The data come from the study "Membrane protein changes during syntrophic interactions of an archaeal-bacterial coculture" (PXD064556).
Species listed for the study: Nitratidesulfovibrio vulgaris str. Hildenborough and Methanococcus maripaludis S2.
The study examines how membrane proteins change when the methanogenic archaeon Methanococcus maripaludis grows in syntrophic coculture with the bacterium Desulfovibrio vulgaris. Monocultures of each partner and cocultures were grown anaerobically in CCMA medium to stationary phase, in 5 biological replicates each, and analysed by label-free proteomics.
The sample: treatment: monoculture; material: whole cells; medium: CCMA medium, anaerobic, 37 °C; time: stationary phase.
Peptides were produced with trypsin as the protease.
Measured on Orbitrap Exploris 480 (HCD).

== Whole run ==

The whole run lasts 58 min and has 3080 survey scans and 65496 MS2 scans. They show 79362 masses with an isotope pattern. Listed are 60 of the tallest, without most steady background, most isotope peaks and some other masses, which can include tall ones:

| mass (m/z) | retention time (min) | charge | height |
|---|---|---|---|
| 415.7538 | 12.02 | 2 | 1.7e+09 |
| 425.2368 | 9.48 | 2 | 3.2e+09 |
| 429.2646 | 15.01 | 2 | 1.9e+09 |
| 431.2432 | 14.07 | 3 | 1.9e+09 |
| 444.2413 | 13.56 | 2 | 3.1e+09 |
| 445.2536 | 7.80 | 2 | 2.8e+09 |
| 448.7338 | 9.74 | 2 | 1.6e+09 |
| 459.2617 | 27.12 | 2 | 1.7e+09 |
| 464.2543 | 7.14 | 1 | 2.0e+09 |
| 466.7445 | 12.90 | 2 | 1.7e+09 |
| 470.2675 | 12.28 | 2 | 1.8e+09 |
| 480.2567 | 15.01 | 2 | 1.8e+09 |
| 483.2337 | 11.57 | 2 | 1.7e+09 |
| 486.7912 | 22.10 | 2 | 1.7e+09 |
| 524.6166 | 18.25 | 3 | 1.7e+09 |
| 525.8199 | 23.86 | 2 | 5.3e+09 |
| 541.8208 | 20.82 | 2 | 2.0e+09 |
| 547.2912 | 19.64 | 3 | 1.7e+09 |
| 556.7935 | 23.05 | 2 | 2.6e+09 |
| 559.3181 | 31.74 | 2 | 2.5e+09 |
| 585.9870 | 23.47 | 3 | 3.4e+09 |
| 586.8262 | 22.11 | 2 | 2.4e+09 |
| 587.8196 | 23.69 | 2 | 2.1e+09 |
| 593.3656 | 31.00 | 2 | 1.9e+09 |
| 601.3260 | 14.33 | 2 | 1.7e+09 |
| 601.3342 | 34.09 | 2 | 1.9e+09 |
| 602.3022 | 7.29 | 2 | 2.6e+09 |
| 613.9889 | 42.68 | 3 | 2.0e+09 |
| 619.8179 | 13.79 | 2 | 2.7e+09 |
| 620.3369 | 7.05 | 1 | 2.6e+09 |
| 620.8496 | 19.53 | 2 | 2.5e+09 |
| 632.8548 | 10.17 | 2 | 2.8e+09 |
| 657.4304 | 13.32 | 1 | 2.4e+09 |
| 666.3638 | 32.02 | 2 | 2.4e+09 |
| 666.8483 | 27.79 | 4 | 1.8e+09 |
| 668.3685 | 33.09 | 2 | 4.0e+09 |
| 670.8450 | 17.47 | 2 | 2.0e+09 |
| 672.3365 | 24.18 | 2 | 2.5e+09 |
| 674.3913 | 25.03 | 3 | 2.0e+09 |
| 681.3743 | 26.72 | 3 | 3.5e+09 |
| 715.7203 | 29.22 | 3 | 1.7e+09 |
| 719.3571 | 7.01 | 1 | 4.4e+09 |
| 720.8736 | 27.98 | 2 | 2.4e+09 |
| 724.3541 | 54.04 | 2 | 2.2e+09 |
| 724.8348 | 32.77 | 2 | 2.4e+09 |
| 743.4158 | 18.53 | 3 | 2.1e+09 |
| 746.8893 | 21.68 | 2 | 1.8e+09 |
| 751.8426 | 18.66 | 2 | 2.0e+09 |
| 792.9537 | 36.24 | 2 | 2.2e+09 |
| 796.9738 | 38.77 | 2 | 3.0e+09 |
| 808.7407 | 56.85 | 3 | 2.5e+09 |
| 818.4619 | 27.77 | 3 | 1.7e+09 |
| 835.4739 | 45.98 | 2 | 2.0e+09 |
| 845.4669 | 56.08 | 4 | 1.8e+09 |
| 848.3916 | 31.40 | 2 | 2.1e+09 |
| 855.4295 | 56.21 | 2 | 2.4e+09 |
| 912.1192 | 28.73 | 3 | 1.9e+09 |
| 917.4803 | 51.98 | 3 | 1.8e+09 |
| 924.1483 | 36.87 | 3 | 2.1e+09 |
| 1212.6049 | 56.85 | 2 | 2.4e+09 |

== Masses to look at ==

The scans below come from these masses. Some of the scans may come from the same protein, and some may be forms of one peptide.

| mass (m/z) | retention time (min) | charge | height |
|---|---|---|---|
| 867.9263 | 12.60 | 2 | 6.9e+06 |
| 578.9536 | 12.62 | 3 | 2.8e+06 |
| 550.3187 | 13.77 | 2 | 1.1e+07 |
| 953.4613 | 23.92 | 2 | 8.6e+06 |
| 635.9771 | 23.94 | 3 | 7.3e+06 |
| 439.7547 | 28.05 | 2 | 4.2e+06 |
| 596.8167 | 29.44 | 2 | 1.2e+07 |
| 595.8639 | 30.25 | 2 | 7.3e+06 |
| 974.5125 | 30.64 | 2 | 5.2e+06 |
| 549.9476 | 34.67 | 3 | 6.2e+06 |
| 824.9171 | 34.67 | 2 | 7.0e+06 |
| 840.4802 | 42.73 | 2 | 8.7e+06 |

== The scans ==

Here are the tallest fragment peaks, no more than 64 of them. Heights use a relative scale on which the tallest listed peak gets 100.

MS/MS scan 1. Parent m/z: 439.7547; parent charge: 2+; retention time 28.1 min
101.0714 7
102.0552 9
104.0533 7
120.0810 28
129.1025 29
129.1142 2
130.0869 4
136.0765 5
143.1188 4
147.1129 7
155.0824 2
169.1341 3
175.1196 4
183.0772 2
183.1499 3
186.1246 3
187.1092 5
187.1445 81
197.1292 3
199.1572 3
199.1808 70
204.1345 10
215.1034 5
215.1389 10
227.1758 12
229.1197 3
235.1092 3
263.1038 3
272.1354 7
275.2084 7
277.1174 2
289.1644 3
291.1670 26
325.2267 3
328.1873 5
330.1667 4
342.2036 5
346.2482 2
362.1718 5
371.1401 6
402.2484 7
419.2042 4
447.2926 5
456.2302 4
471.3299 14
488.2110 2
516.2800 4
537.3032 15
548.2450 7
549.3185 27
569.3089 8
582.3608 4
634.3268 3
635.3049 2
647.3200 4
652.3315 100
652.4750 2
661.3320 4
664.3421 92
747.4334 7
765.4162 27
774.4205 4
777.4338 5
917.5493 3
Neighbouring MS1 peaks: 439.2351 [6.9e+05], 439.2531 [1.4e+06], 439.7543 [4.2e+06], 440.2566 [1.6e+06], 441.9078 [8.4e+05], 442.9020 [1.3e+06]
Putative peptide: LIDVFSGK
Estimated probability: 90%
Marked peaks: 120.0810 immonium F | 129.1025 y1-18 | 130.0869 y1-17 | 147.1129 y1 | 186.1246 y2-18 | 187.1092 y2-17 | 199.1808 a2 | 204.1345 y2 | 215.1034 DV internal | 227.1758 b2 | 229.1197 ID internal | 235.1092 FS internal | 291.1670 y3 | 328.1873 IDV internal | 342.2036 b3 | 362.1718 DVF internal | 537.3032 y5 | 634.3268 y6-18 | 635.3049 y6-17 | 652.3315 y6 | 765.4162 y7

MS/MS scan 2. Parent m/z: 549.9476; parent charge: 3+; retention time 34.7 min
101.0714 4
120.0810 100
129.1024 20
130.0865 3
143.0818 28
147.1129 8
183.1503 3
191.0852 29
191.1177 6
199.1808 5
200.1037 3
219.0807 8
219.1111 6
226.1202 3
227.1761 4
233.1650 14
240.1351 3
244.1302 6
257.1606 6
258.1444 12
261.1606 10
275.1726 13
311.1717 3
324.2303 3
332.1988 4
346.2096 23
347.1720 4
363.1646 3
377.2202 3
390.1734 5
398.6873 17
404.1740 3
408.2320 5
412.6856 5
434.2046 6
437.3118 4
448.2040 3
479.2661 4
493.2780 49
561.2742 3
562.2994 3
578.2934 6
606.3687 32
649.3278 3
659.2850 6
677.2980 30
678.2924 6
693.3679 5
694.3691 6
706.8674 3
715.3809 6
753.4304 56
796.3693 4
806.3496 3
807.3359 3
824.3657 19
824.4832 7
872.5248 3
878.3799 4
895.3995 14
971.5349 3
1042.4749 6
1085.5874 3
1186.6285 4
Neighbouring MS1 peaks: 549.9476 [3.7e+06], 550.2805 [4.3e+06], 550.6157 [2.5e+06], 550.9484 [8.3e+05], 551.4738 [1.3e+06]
Putative peptide: SMDKTNFAFLFAQK
Estimated probability: 99%
Marked peaks: 101.0714 immonium Q | 120.0810 immonium F | 129.1024 y1-18 | 130.0865 y1-17 | 147.1129 y1 | 191.0852 a2 | 200.1037 AQ internal | 219.0807 b2 | 233.1650 FL-28 internal | 244.1302 DK internal | 257.1606 y2-18 | 258.1444 y2-17 | 261.1606 FL internal | 275.1726 y2 | 332.1988 AFL internal | 346.2096 y3 | 347.1720 FAQ internal | 377.2202 y6(2+) | 404.1740 b7-17(2+) | 408.2320 FLF internal | 412.6856 b7(2+) | 434.2046 TNFA internal | 448.2040 b8(2+) | 479.2661 FAFL internal | 493.2780 y4 | 606.3687 y5 | 659.2850 b6-18 | 677.2980 b6 | 706.8674 y12-17(2+) | 715.3809 y12(2+) | 753.4304 y6 | 796.3693 a7 | 806.3496 b7-18 | 807.3359 b7-17 | 824.3657 b7 | 878.3799 b8-17 | 895.3995 b8 | 971.5349 y8 | 1042.4749 b9 | 1085.5874 y9 | 1186.6285 y10

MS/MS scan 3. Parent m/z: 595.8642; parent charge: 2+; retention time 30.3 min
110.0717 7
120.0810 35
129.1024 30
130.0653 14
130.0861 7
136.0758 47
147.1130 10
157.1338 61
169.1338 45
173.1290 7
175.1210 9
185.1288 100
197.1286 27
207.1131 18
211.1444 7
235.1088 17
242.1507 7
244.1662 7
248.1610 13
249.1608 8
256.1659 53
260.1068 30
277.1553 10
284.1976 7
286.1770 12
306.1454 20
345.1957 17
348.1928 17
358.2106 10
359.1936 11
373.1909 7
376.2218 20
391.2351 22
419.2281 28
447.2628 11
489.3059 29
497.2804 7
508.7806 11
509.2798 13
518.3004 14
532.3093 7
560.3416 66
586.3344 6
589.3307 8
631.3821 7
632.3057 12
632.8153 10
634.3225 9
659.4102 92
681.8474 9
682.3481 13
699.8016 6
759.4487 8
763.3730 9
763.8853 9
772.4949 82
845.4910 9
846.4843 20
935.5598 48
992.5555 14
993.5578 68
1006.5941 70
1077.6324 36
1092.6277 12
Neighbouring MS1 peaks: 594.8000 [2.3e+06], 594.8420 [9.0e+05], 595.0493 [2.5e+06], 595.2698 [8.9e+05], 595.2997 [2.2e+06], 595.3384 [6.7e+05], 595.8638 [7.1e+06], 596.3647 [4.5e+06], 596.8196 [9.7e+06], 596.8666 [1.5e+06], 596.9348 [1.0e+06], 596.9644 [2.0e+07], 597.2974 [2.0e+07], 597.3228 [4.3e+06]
Putative peptide: IAAYLVALQTK
Estimated probability: 99%
Marked peaks: 129.1024 y1-18 | 130.0861 y1-17 | 136.0758 immonium Y | 147.1130 y1 | 157.1338 a2 | 185.1288 b2 | 207.1131 AY-28 internal | 235.1088 AY internal | 242.1507 LQ internal | 248.1610 y2 | 249.1608 YL-28 internal | 256.1659 b3 | 277.1553 YL internal | 284.1976 LVA internal | 306.1454 AAY internal | 348.1928 AYL internal | 358.2106 y3-18 | 359.1936 y3-17 | 376.2218 y3 | 391.2351 a4 | 419.2281 b4 | 447.2628 AYLV internal | 489.3059 y4 | 532.3093 b5 | 560.3416 y5 | 631.3821 b6 | 659.4102 y6 | 772.4949 y7 | 935.5598 y8 | 1006.5941 y9 | 1077.6324 y10

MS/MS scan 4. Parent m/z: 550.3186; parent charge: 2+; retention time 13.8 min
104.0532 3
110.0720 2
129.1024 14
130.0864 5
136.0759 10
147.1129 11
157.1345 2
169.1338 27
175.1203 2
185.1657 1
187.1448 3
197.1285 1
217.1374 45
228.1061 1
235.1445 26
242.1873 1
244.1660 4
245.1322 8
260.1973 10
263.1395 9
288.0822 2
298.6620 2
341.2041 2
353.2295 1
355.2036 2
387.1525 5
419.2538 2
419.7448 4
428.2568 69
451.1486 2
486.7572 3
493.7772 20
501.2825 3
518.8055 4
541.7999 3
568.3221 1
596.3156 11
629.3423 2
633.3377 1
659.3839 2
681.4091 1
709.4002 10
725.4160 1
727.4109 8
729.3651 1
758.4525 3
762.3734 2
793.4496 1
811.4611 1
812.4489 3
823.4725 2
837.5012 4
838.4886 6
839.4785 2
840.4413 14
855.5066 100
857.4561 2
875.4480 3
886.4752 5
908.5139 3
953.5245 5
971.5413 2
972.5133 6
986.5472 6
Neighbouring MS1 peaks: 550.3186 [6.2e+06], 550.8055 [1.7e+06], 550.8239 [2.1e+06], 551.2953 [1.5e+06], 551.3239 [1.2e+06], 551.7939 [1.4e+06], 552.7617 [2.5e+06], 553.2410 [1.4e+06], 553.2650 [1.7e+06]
Putative peptide: IMPVRNELK
Estimated probability: 95%
Marked peaks: 104.0532 immonium M | 129.1024 y1-18 | 130.0864 y1-17 | 147.1129 y1 | 169.1338 PV-28 internal | 197.1285 PV internal | 217.1374 a2 | 242.1873 y2-18 | 245.1322 b2 | 260.1973 y2 | 353.2295 PVR internal | 419.2538 y7-18(2+) | 419.7448 y7-17(2+) | 428.2568 y7(2+) | 493.7772 y8(2+) | 596.3156 PVRNE internal | 659.3839 y5 | 709.4002 PVRNEL internal | 758.4525 y6 | 812.4489 a7 | 837.5012 y7-18 | 840.4413 b7 | 855.5066 y7 | 953.5245 b8 | 986.5472 y8

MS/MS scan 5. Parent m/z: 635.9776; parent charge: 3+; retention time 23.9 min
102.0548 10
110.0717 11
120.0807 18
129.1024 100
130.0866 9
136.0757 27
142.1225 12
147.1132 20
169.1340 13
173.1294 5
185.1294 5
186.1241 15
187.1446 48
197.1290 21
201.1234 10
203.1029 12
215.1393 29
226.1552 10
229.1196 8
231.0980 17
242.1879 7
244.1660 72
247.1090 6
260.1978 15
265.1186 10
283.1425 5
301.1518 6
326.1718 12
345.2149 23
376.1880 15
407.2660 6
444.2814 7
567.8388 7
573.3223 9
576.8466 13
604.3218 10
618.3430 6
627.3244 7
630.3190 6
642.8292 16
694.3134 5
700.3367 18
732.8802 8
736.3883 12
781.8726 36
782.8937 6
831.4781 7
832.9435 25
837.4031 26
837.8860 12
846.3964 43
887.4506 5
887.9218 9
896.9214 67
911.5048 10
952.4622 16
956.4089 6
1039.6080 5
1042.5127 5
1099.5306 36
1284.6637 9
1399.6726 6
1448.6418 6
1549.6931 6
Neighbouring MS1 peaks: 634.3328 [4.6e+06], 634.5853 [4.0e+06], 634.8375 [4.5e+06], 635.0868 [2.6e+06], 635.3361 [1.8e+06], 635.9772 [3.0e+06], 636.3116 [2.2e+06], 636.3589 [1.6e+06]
Putative peptide: ITEYDGKFDTYEVTPK
Estimated probability: 99%
Marked peaks: 102.0548 immonium E | 120.0807 immonium F | 129.1024 y1-18 | 130.0866 y1-17 | 136.0757 immonium Y | 147.1132 y1 | 173.1294 VT-28 internal | 186.1241 GK internal | 187.1446 a2 | 197.1290 b2-18 | 201.1234 VT internal | 203.1029 TE-28 internal | 215.1393 b2 | 226.1552 y2-18 | 229.1196 EV internal | 231.0980 TE internal | 244.1660 y2 | 247.1090 TY-18 internal | 265.1186 TY internal | 301.1518 DGK internal | 326.1718 b3-18 | 345.2149 y3 | 444.2814 y4 | 573.3223 y5 | 642.8292 y11(2+) | 700.3367 y12(2+) | 736.3883 y6 | 781.8726 y13(2+) | 837.8860 y14-17(2+) | 846.3964 y14(2+) | 887.9218 y15-18(2+) | 896.9214 y15(2+) | 952.4622 y8 | 1099.5306 y9 | 1284.6637 y11 | 1399.6726 y12

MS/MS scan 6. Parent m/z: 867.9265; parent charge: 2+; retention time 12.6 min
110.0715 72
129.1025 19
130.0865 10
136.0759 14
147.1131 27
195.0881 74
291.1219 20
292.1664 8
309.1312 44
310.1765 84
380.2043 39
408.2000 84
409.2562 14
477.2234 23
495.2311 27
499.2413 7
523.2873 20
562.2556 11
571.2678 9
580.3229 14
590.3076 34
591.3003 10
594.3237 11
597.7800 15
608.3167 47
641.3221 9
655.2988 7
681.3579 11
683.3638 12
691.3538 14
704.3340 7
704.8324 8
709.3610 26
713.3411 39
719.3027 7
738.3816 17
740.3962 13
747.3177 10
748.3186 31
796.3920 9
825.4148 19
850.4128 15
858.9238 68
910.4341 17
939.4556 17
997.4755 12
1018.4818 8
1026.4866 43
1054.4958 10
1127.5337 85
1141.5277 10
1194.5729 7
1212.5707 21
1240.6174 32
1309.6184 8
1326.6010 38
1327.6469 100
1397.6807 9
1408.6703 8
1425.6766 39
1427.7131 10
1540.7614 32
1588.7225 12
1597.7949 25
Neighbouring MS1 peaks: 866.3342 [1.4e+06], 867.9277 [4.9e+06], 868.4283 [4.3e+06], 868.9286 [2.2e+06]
Putative peptide: HGNVSITSNSGSANVYK
Estimated probability: 99%
Marked peaks: 110.0715 immonium H | 129.1025 y1-18 | 130.0865 y1-17 | 136.0759 immonium Y | 147.1131 y1 | 195.0881 b2 | 291.1219 b3-18 | 292.1664 y2-18 | 309.1312 b3 | 310.1765 y2 | 380.2043 a4 | 408.2000 b4 | 477.2234 b5-18 | 495.2311 b5 | 499.2413 b10(2+) | 523.2873 y4 | 562.2556 b12-18(2+) | 571.2678 b12(2+) | 580.3229 a6 | 590.3076 b6-18 | 594.3237 y5 | 597.7800 b13-18(2+) | 608.3167 b6 | 655.2988 b14-17(2+) | 681.3579 y6 | 691.3538 b7-18 | 704.3340 b15-18(2+) | 704.8324 b15-17(2+) | 709.3610 b7 | 713.3411 b15(2+) | 738.3816 y7 | 796.3920 b8 | 825.4148 y8 | 858.9238 prec-18(2+) | 910.4341 b9 | 939.4556 y9 | 997.4755 b10 | 1026.4866 y10 | 1054.4958 b11 | 1127.5337 y11 | 1141.5277 b12 | 1212.5707 b13 | 1240.6174 y12 | 1326.6010 b14 | 1327.6469 y13 | 1397.6807 a15 | 1425.6766 b15 | 1540.7614 y15 | 1588.7225 b16 | 1597.7949 y16

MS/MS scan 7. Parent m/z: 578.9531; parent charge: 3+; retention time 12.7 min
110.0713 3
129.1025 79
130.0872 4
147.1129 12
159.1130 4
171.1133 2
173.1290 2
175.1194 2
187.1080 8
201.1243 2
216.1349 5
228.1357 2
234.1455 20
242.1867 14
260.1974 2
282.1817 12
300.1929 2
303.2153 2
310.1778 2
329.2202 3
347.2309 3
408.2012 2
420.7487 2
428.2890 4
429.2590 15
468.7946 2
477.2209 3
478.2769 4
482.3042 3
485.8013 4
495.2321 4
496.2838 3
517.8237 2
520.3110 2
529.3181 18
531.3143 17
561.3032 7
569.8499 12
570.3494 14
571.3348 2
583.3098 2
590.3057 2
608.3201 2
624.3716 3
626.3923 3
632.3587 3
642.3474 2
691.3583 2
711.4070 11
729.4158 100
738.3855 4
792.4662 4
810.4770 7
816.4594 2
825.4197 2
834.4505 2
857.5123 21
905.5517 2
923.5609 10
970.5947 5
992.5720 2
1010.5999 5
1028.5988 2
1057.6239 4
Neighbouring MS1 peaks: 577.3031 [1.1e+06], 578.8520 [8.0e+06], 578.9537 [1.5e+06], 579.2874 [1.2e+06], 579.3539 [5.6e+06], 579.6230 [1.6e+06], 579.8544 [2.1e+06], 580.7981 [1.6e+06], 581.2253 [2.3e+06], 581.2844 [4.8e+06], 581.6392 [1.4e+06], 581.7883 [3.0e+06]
The same neutral mass as scan 6, in a different charge state and at about the same time. Shared peaks include scan 6's b4, b5, b6, y1, y2, y7 and y8.
Putative peptide: HGNVSITSNSGSANVYK
Estimated probability: 90%
Marked peaks: 110.0713 immonium H | 129.1025 y1-18 | 130.0872 y1-17 | 147.1129 y1 | 310.1778 y2 | 408.2012 b4 | 477.2209 b5-18 | 495.2321 b5 | 590.3057 b6-18 | 608.3201 b6 | 691.3583 b7-18 | 738.3855 y7 | 825.4197 y8
Apparently also in the isolation window: VSIKPTPSISK/2 at m/z 578.85, with 187.1080 b2 | 234.1455 y2 | 300.1929 b3 | 347.2309 y3 | 428.2890 b4 | 531.3143 y5 | 626.3923 b6 | 729.4158 y7 | 810.4770 b8 | 857.5123 y8 | 923.5609 b9 | 970.5947 y9 | 1010.5999 b10 | 1057.6239 y10

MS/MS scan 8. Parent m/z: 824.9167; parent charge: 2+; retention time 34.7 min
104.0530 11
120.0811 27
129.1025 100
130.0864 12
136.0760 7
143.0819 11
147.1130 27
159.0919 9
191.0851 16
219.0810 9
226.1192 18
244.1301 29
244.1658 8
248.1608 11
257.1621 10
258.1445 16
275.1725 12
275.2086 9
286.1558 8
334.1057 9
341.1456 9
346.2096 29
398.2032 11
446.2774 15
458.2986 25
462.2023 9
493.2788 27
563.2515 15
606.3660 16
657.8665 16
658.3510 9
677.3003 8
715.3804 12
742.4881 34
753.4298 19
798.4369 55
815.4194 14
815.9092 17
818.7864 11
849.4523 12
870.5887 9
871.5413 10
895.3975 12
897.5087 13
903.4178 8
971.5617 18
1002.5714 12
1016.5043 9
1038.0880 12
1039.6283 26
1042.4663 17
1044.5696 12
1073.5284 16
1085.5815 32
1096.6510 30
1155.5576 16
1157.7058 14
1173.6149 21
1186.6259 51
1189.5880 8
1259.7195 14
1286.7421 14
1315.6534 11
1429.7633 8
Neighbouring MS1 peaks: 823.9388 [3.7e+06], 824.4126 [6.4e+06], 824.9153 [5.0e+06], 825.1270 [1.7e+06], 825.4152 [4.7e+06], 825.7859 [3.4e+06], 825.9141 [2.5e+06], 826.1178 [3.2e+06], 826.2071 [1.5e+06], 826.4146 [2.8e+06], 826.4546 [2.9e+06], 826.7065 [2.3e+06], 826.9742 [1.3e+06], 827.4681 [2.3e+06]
Putative peptide: SMDKTNFAFLFAQK via the M+1 peak
Estimated probability: 99%
Marked peaks: 104.0530 immonium M | 120.0811 immonium F | 129.1025 y1-18 | 130.0864 y1-17 | 147.1130 y1 | 191.0851 a2 | 219.0810 b2 | 244.1301 DK internal | 257.1621 y2-18 | 258.1445 y2-17 | 275.1725 y2 | 334.1057 b3 | 346.2096 y3 | 462.2023 b4 | 493.2788 y4 | 563.2515 b5 | 606.3660 y5 | 657.8665 y11(2+) | 677.3003 b6 | 715.3804 y12(2+) | 753.4298 y6 | 815.4194 prec-18(2+) | 815.9092 prec-17(2+) | 895.3975 b8 | 1042.4663 b9 | 1085.5815 y9 | 1155.5576 b10 | 1186.6259 y10 | 1429.7633 y12

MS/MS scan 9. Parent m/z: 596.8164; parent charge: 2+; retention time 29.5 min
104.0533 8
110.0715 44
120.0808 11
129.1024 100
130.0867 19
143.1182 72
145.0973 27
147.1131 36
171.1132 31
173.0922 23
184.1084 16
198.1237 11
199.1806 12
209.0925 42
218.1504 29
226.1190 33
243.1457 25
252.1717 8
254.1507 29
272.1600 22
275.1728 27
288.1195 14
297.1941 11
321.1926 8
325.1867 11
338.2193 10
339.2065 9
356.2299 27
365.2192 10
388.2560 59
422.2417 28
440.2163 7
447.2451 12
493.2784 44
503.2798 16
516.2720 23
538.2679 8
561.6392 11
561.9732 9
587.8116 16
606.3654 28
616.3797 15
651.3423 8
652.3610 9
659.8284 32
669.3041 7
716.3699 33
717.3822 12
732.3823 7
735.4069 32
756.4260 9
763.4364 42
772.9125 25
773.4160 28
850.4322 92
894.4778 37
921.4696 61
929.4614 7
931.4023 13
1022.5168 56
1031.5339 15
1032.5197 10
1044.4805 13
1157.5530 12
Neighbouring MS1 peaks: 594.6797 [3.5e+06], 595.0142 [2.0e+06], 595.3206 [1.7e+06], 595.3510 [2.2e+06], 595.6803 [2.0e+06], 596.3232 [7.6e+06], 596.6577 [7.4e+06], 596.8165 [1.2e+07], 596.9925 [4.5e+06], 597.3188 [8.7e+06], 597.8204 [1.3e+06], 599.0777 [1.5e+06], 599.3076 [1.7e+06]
Putative peptide: GLTADEIAGFAK
Estimated probability: 99%
Marked peaks: 120.0808 immonium F | 129.1024 y1-18 | 130.0867 y1-17 | 143.1182 a2 | 145.0973 TA-28 internal | 147.1131 y1 | 171.1132 b2 | 173.0922 TA internal | 218.1504 y2 | 254.1507 b3-18 | 272.1600 b3 | 288.1195 TAD internal | 325.1867 b4-18 | 365.2192 y3 | 422.2417 y4 | 440.2163 b5-18 | 493.2784 y5 | 587.8116 prec-18(2+) | 606.3654 y6 | 735.4069 y7 | 850.4322 y8 | 921.4696 y9 | 1022.5168 y10
Apparently also in the isolation window: NKLISAEHMFIDIGAK/3 at m/z 596.32, with 243.1457 b2 | 275.1728 y3 | 356.2299 b3 | 388.2560 y4 | 503.2798 y5 | 756.4260 b7 | 763.4364 y7 | 894.4778 y8 | 1031.5339 y9

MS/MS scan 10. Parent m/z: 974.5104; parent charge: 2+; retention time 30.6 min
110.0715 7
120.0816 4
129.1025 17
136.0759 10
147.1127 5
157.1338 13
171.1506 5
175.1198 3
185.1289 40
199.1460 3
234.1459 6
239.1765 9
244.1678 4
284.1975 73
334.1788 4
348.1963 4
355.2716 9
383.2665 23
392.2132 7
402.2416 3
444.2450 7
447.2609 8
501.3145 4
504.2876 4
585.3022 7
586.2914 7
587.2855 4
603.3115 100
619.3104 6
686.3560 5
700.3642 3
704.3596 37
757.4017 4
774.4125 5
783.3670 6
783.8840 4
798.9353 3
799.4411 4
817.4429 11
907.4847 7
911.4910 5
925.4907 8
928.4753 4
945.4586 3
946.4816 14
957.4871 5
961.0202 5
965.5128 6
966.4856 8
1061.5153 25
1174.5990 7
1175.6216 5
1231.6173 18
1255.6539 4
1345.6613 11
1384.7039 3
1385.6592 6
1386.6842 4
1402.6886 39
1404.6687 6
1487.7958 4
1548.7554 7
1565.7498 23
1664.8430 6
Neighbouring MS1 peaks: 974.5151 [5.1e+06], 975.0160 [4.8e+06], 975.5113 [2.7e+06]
Putative peptide: ALVVYGNGLDELTPNGTSK
Estimated probability: 99%
Marked peaks: 129.1025 y1-18 | 136.0759 immonium Y | 147.1127 y1 | 157.1338 a2 | 171.1506 VV-28 internal | 185.1289 b2 | 199.1460 VV internal | 234.1459 y2 | 284.1975 b3 | 355.2716 a4 | 383.2665 b4 | 392.2132 y4 | 585.3022 y6-18 | 586.2914 y6-17 | 603.3115 y6 | 686.3560 y7-18 | 700.3642 b7-17 | 704.3596 y7 | 774.4125 b8 | 799.4411 y8-18 | 817.4429 y8 | 928.4753 y9-18 | 946.4816 y9 | 965.5128 prec-18(2+) | 1061.5153 y10 | 1174.5990 y11 | 1231.6173 y12 | 1345.6613 y13 | 1385.6592 y14-17 | 1402.6886 y14 | 1565.7498 y15

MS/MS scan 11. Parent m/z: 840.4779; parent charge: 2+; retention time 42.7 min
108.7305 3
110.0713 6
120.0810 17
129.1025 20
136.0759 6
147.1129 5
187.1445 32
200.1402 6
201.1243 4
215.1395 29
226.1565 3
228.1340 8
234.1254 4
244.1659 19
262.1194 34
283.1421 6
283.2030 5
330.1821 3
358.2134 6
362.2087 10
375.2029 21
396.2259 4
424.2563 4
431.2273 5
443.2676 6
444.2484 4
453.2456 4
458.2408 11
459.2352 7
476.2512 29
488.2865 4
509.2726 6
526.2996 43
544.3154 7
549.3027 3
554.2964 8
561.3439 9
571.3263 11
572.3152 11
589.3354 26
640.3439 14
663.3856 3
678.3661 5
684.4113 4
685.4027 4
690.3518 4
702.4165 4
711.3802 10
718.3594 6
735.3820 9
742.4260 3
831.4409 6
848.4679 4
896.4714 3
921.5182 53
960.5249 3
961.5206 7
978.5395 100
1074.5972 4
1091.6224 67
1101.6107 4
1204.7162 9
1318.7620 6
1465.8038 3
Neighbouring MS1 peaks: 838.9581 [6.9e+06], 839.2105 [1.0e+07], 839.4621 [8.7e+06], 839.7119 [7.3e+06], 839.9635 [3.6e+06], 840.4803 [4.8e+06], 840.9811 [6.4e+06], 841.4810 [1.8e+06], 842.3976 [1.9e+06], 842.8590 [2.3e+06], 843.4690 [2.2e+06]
Putative peptide: TIFNILGPLANPANPK
Estimated probability: 99%
Marked peaks: 120.0810 immonium F | 129.1025 y1-18 | 147.1129 y1 | 187.1445 a2 | 200.1402 NI-28 internal | 215.1395 b2 | 226.1565 y2-18 | 228.1340 NI internal | 234.1254 FN-28 internal | 244.1659 y2 | 262.1194 FN internal | 283.1421 ANP internal | 358.2134 y3 | 362.2087 b3 | 375.2029 IFN internal | 396.2259 PLAN internal | 458.2408 b4-18 | 476.2512 b4 | 488.2865 IFNI internal | 509.2726 y5-17 | 526.2996 y5 | 561.3439 a5 | 571.3263 b5-18 | 572.3152 b5-17 | 589.3354 b5 | 640.3439 y6 | 684.4113 b6-18 | 702.4165 b6 | 711.3802 y7 | 921.5182 y9 | 961.5206 y10-17 | 978.5395 y10 | 1074.5972 y11-17 | 1091.6224 y11 | 1204.7162 y12 | 1318.7620 y13

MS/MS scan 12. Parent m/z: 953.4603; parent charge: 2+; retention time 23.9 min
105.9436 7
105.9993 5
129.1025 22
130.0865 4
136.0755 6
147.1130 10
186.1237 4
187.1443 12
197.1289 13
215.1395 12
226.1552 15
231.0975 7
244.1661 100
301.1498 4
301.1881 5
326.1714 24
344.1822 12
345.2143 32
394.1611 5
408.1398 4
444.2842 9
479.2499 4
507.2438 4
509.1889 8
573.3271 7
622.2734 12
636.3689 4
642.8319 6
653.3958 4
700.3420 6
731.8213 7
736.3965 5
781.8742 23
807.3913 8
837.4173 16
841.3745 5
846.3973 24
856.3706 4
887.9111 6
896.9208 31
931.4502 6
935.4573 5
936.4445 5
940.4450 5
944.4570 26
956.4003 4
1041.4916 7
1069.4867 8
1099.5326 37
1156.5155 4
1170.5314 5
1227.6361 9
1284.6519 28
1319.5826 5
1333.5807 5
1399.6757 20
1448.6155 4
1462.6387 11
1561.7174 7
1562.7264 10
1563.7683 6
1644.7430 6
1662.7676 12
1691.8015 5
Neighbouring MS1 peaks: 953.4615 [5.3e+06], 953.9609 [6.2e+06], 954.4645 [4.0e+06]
The same neutral mass as scan 5, in a different charge state and at about the same time. Recurring here: scan 5's y9, y11, y11(2+), y12, y12(2+), y13(2+), y14(2+) and y15(2+).
Putative peptide: ITEYDGKFDTYEVTPK
Estimated probability: 99%
Marked peaks: 129.1025 y1-18 | 130.0865 y1-17 | 136.0755 immonium Y | 147.1130 y1 | 186.1237 GK internal | 187.1443 a2 | 197.1289 b2-18 | 215.1395 b2 | 226.1552 y2-18 | 231.0975 TE internal | 244.1661 y2 | 301.1498 DGK internal | 326.1714 b3-18 | 344.1822 b3 | 345.2143 y3 | 394.1611 TEY internal | 408.1398 EYD internal | 444.2842 y4 | 479.2499 a4 | 507.2438 b4 | 509.1889 TEYD internal | 573.3271 y5 | 622.2734 b5 | 642.8319 y11(2+) | 700.3420 y12(2+) | 731.8213 b12(2+) | 736.3965 y6 | 781.8742 y13(2+) | 807.3913 b7 | 846.3973 y14(2+) | 887.9111 y15-18(2+) | 896.9208 y15(2+) | 936.4445 b8-18 | 944.4570 prec-18(2+) | 1041.4916 a9 | 1069.4867 b9 | 1099.5326 y9 | 1170.5314 b10 | 1227.6361 y10 | 1284.6519 y11 | 1399.6757 y12 | 1462.6387 b12 | 1561.7174 b13 | 1562.7264 y13 | 1644.7430 b14-18 | 1662.7676 b14

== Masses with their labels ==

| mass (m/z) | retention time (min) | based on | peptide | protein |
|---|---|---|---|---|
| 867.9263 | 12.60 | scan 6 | HGNVSITSNSGSANVYK | trpD |
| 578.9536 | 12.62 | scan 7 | HGNVSITSNSGSANVYK | trpD |
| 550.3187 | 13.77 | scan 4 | IMPVRNELK | trpD |
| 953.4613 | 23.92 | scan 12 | ITEYDGKFDTYEVTPK | trpD |
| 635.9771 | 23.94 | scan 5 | ITEYDGKFDTYEVTPK | trpD |
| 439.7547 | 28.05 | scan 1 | LIDVFSGK | trpD |
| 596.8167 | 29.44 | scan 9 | GLTADEIAGFAK | trpD |
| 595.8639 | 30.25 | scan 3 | IAAYLVALQTK | trpD |
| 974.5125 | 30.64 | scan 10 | ALVVYGNGLDELTPNGTSK | trpD |
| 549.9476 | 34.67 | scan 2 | SMDKTNFAFLFAQK | trpD |
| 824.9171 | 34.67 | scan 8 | SMDKTNFAFLFAQK via the M+1 peak | trpD |
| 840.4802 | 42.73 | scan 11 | TIFNILGPLANPANPK | trpD |

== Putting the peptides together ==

- Scans 1, 2, 3, 4, 5, 6, 7, 8, 9, 10, 11 and 12: 9 peptides of Anthranilate phosphoribosyltransferase (trpD, Q6LYI4). These scans cover residues 31-53, 100-116, 132-145, 153-161, 164-179, 207-241 and 263-270 of its 321 residues.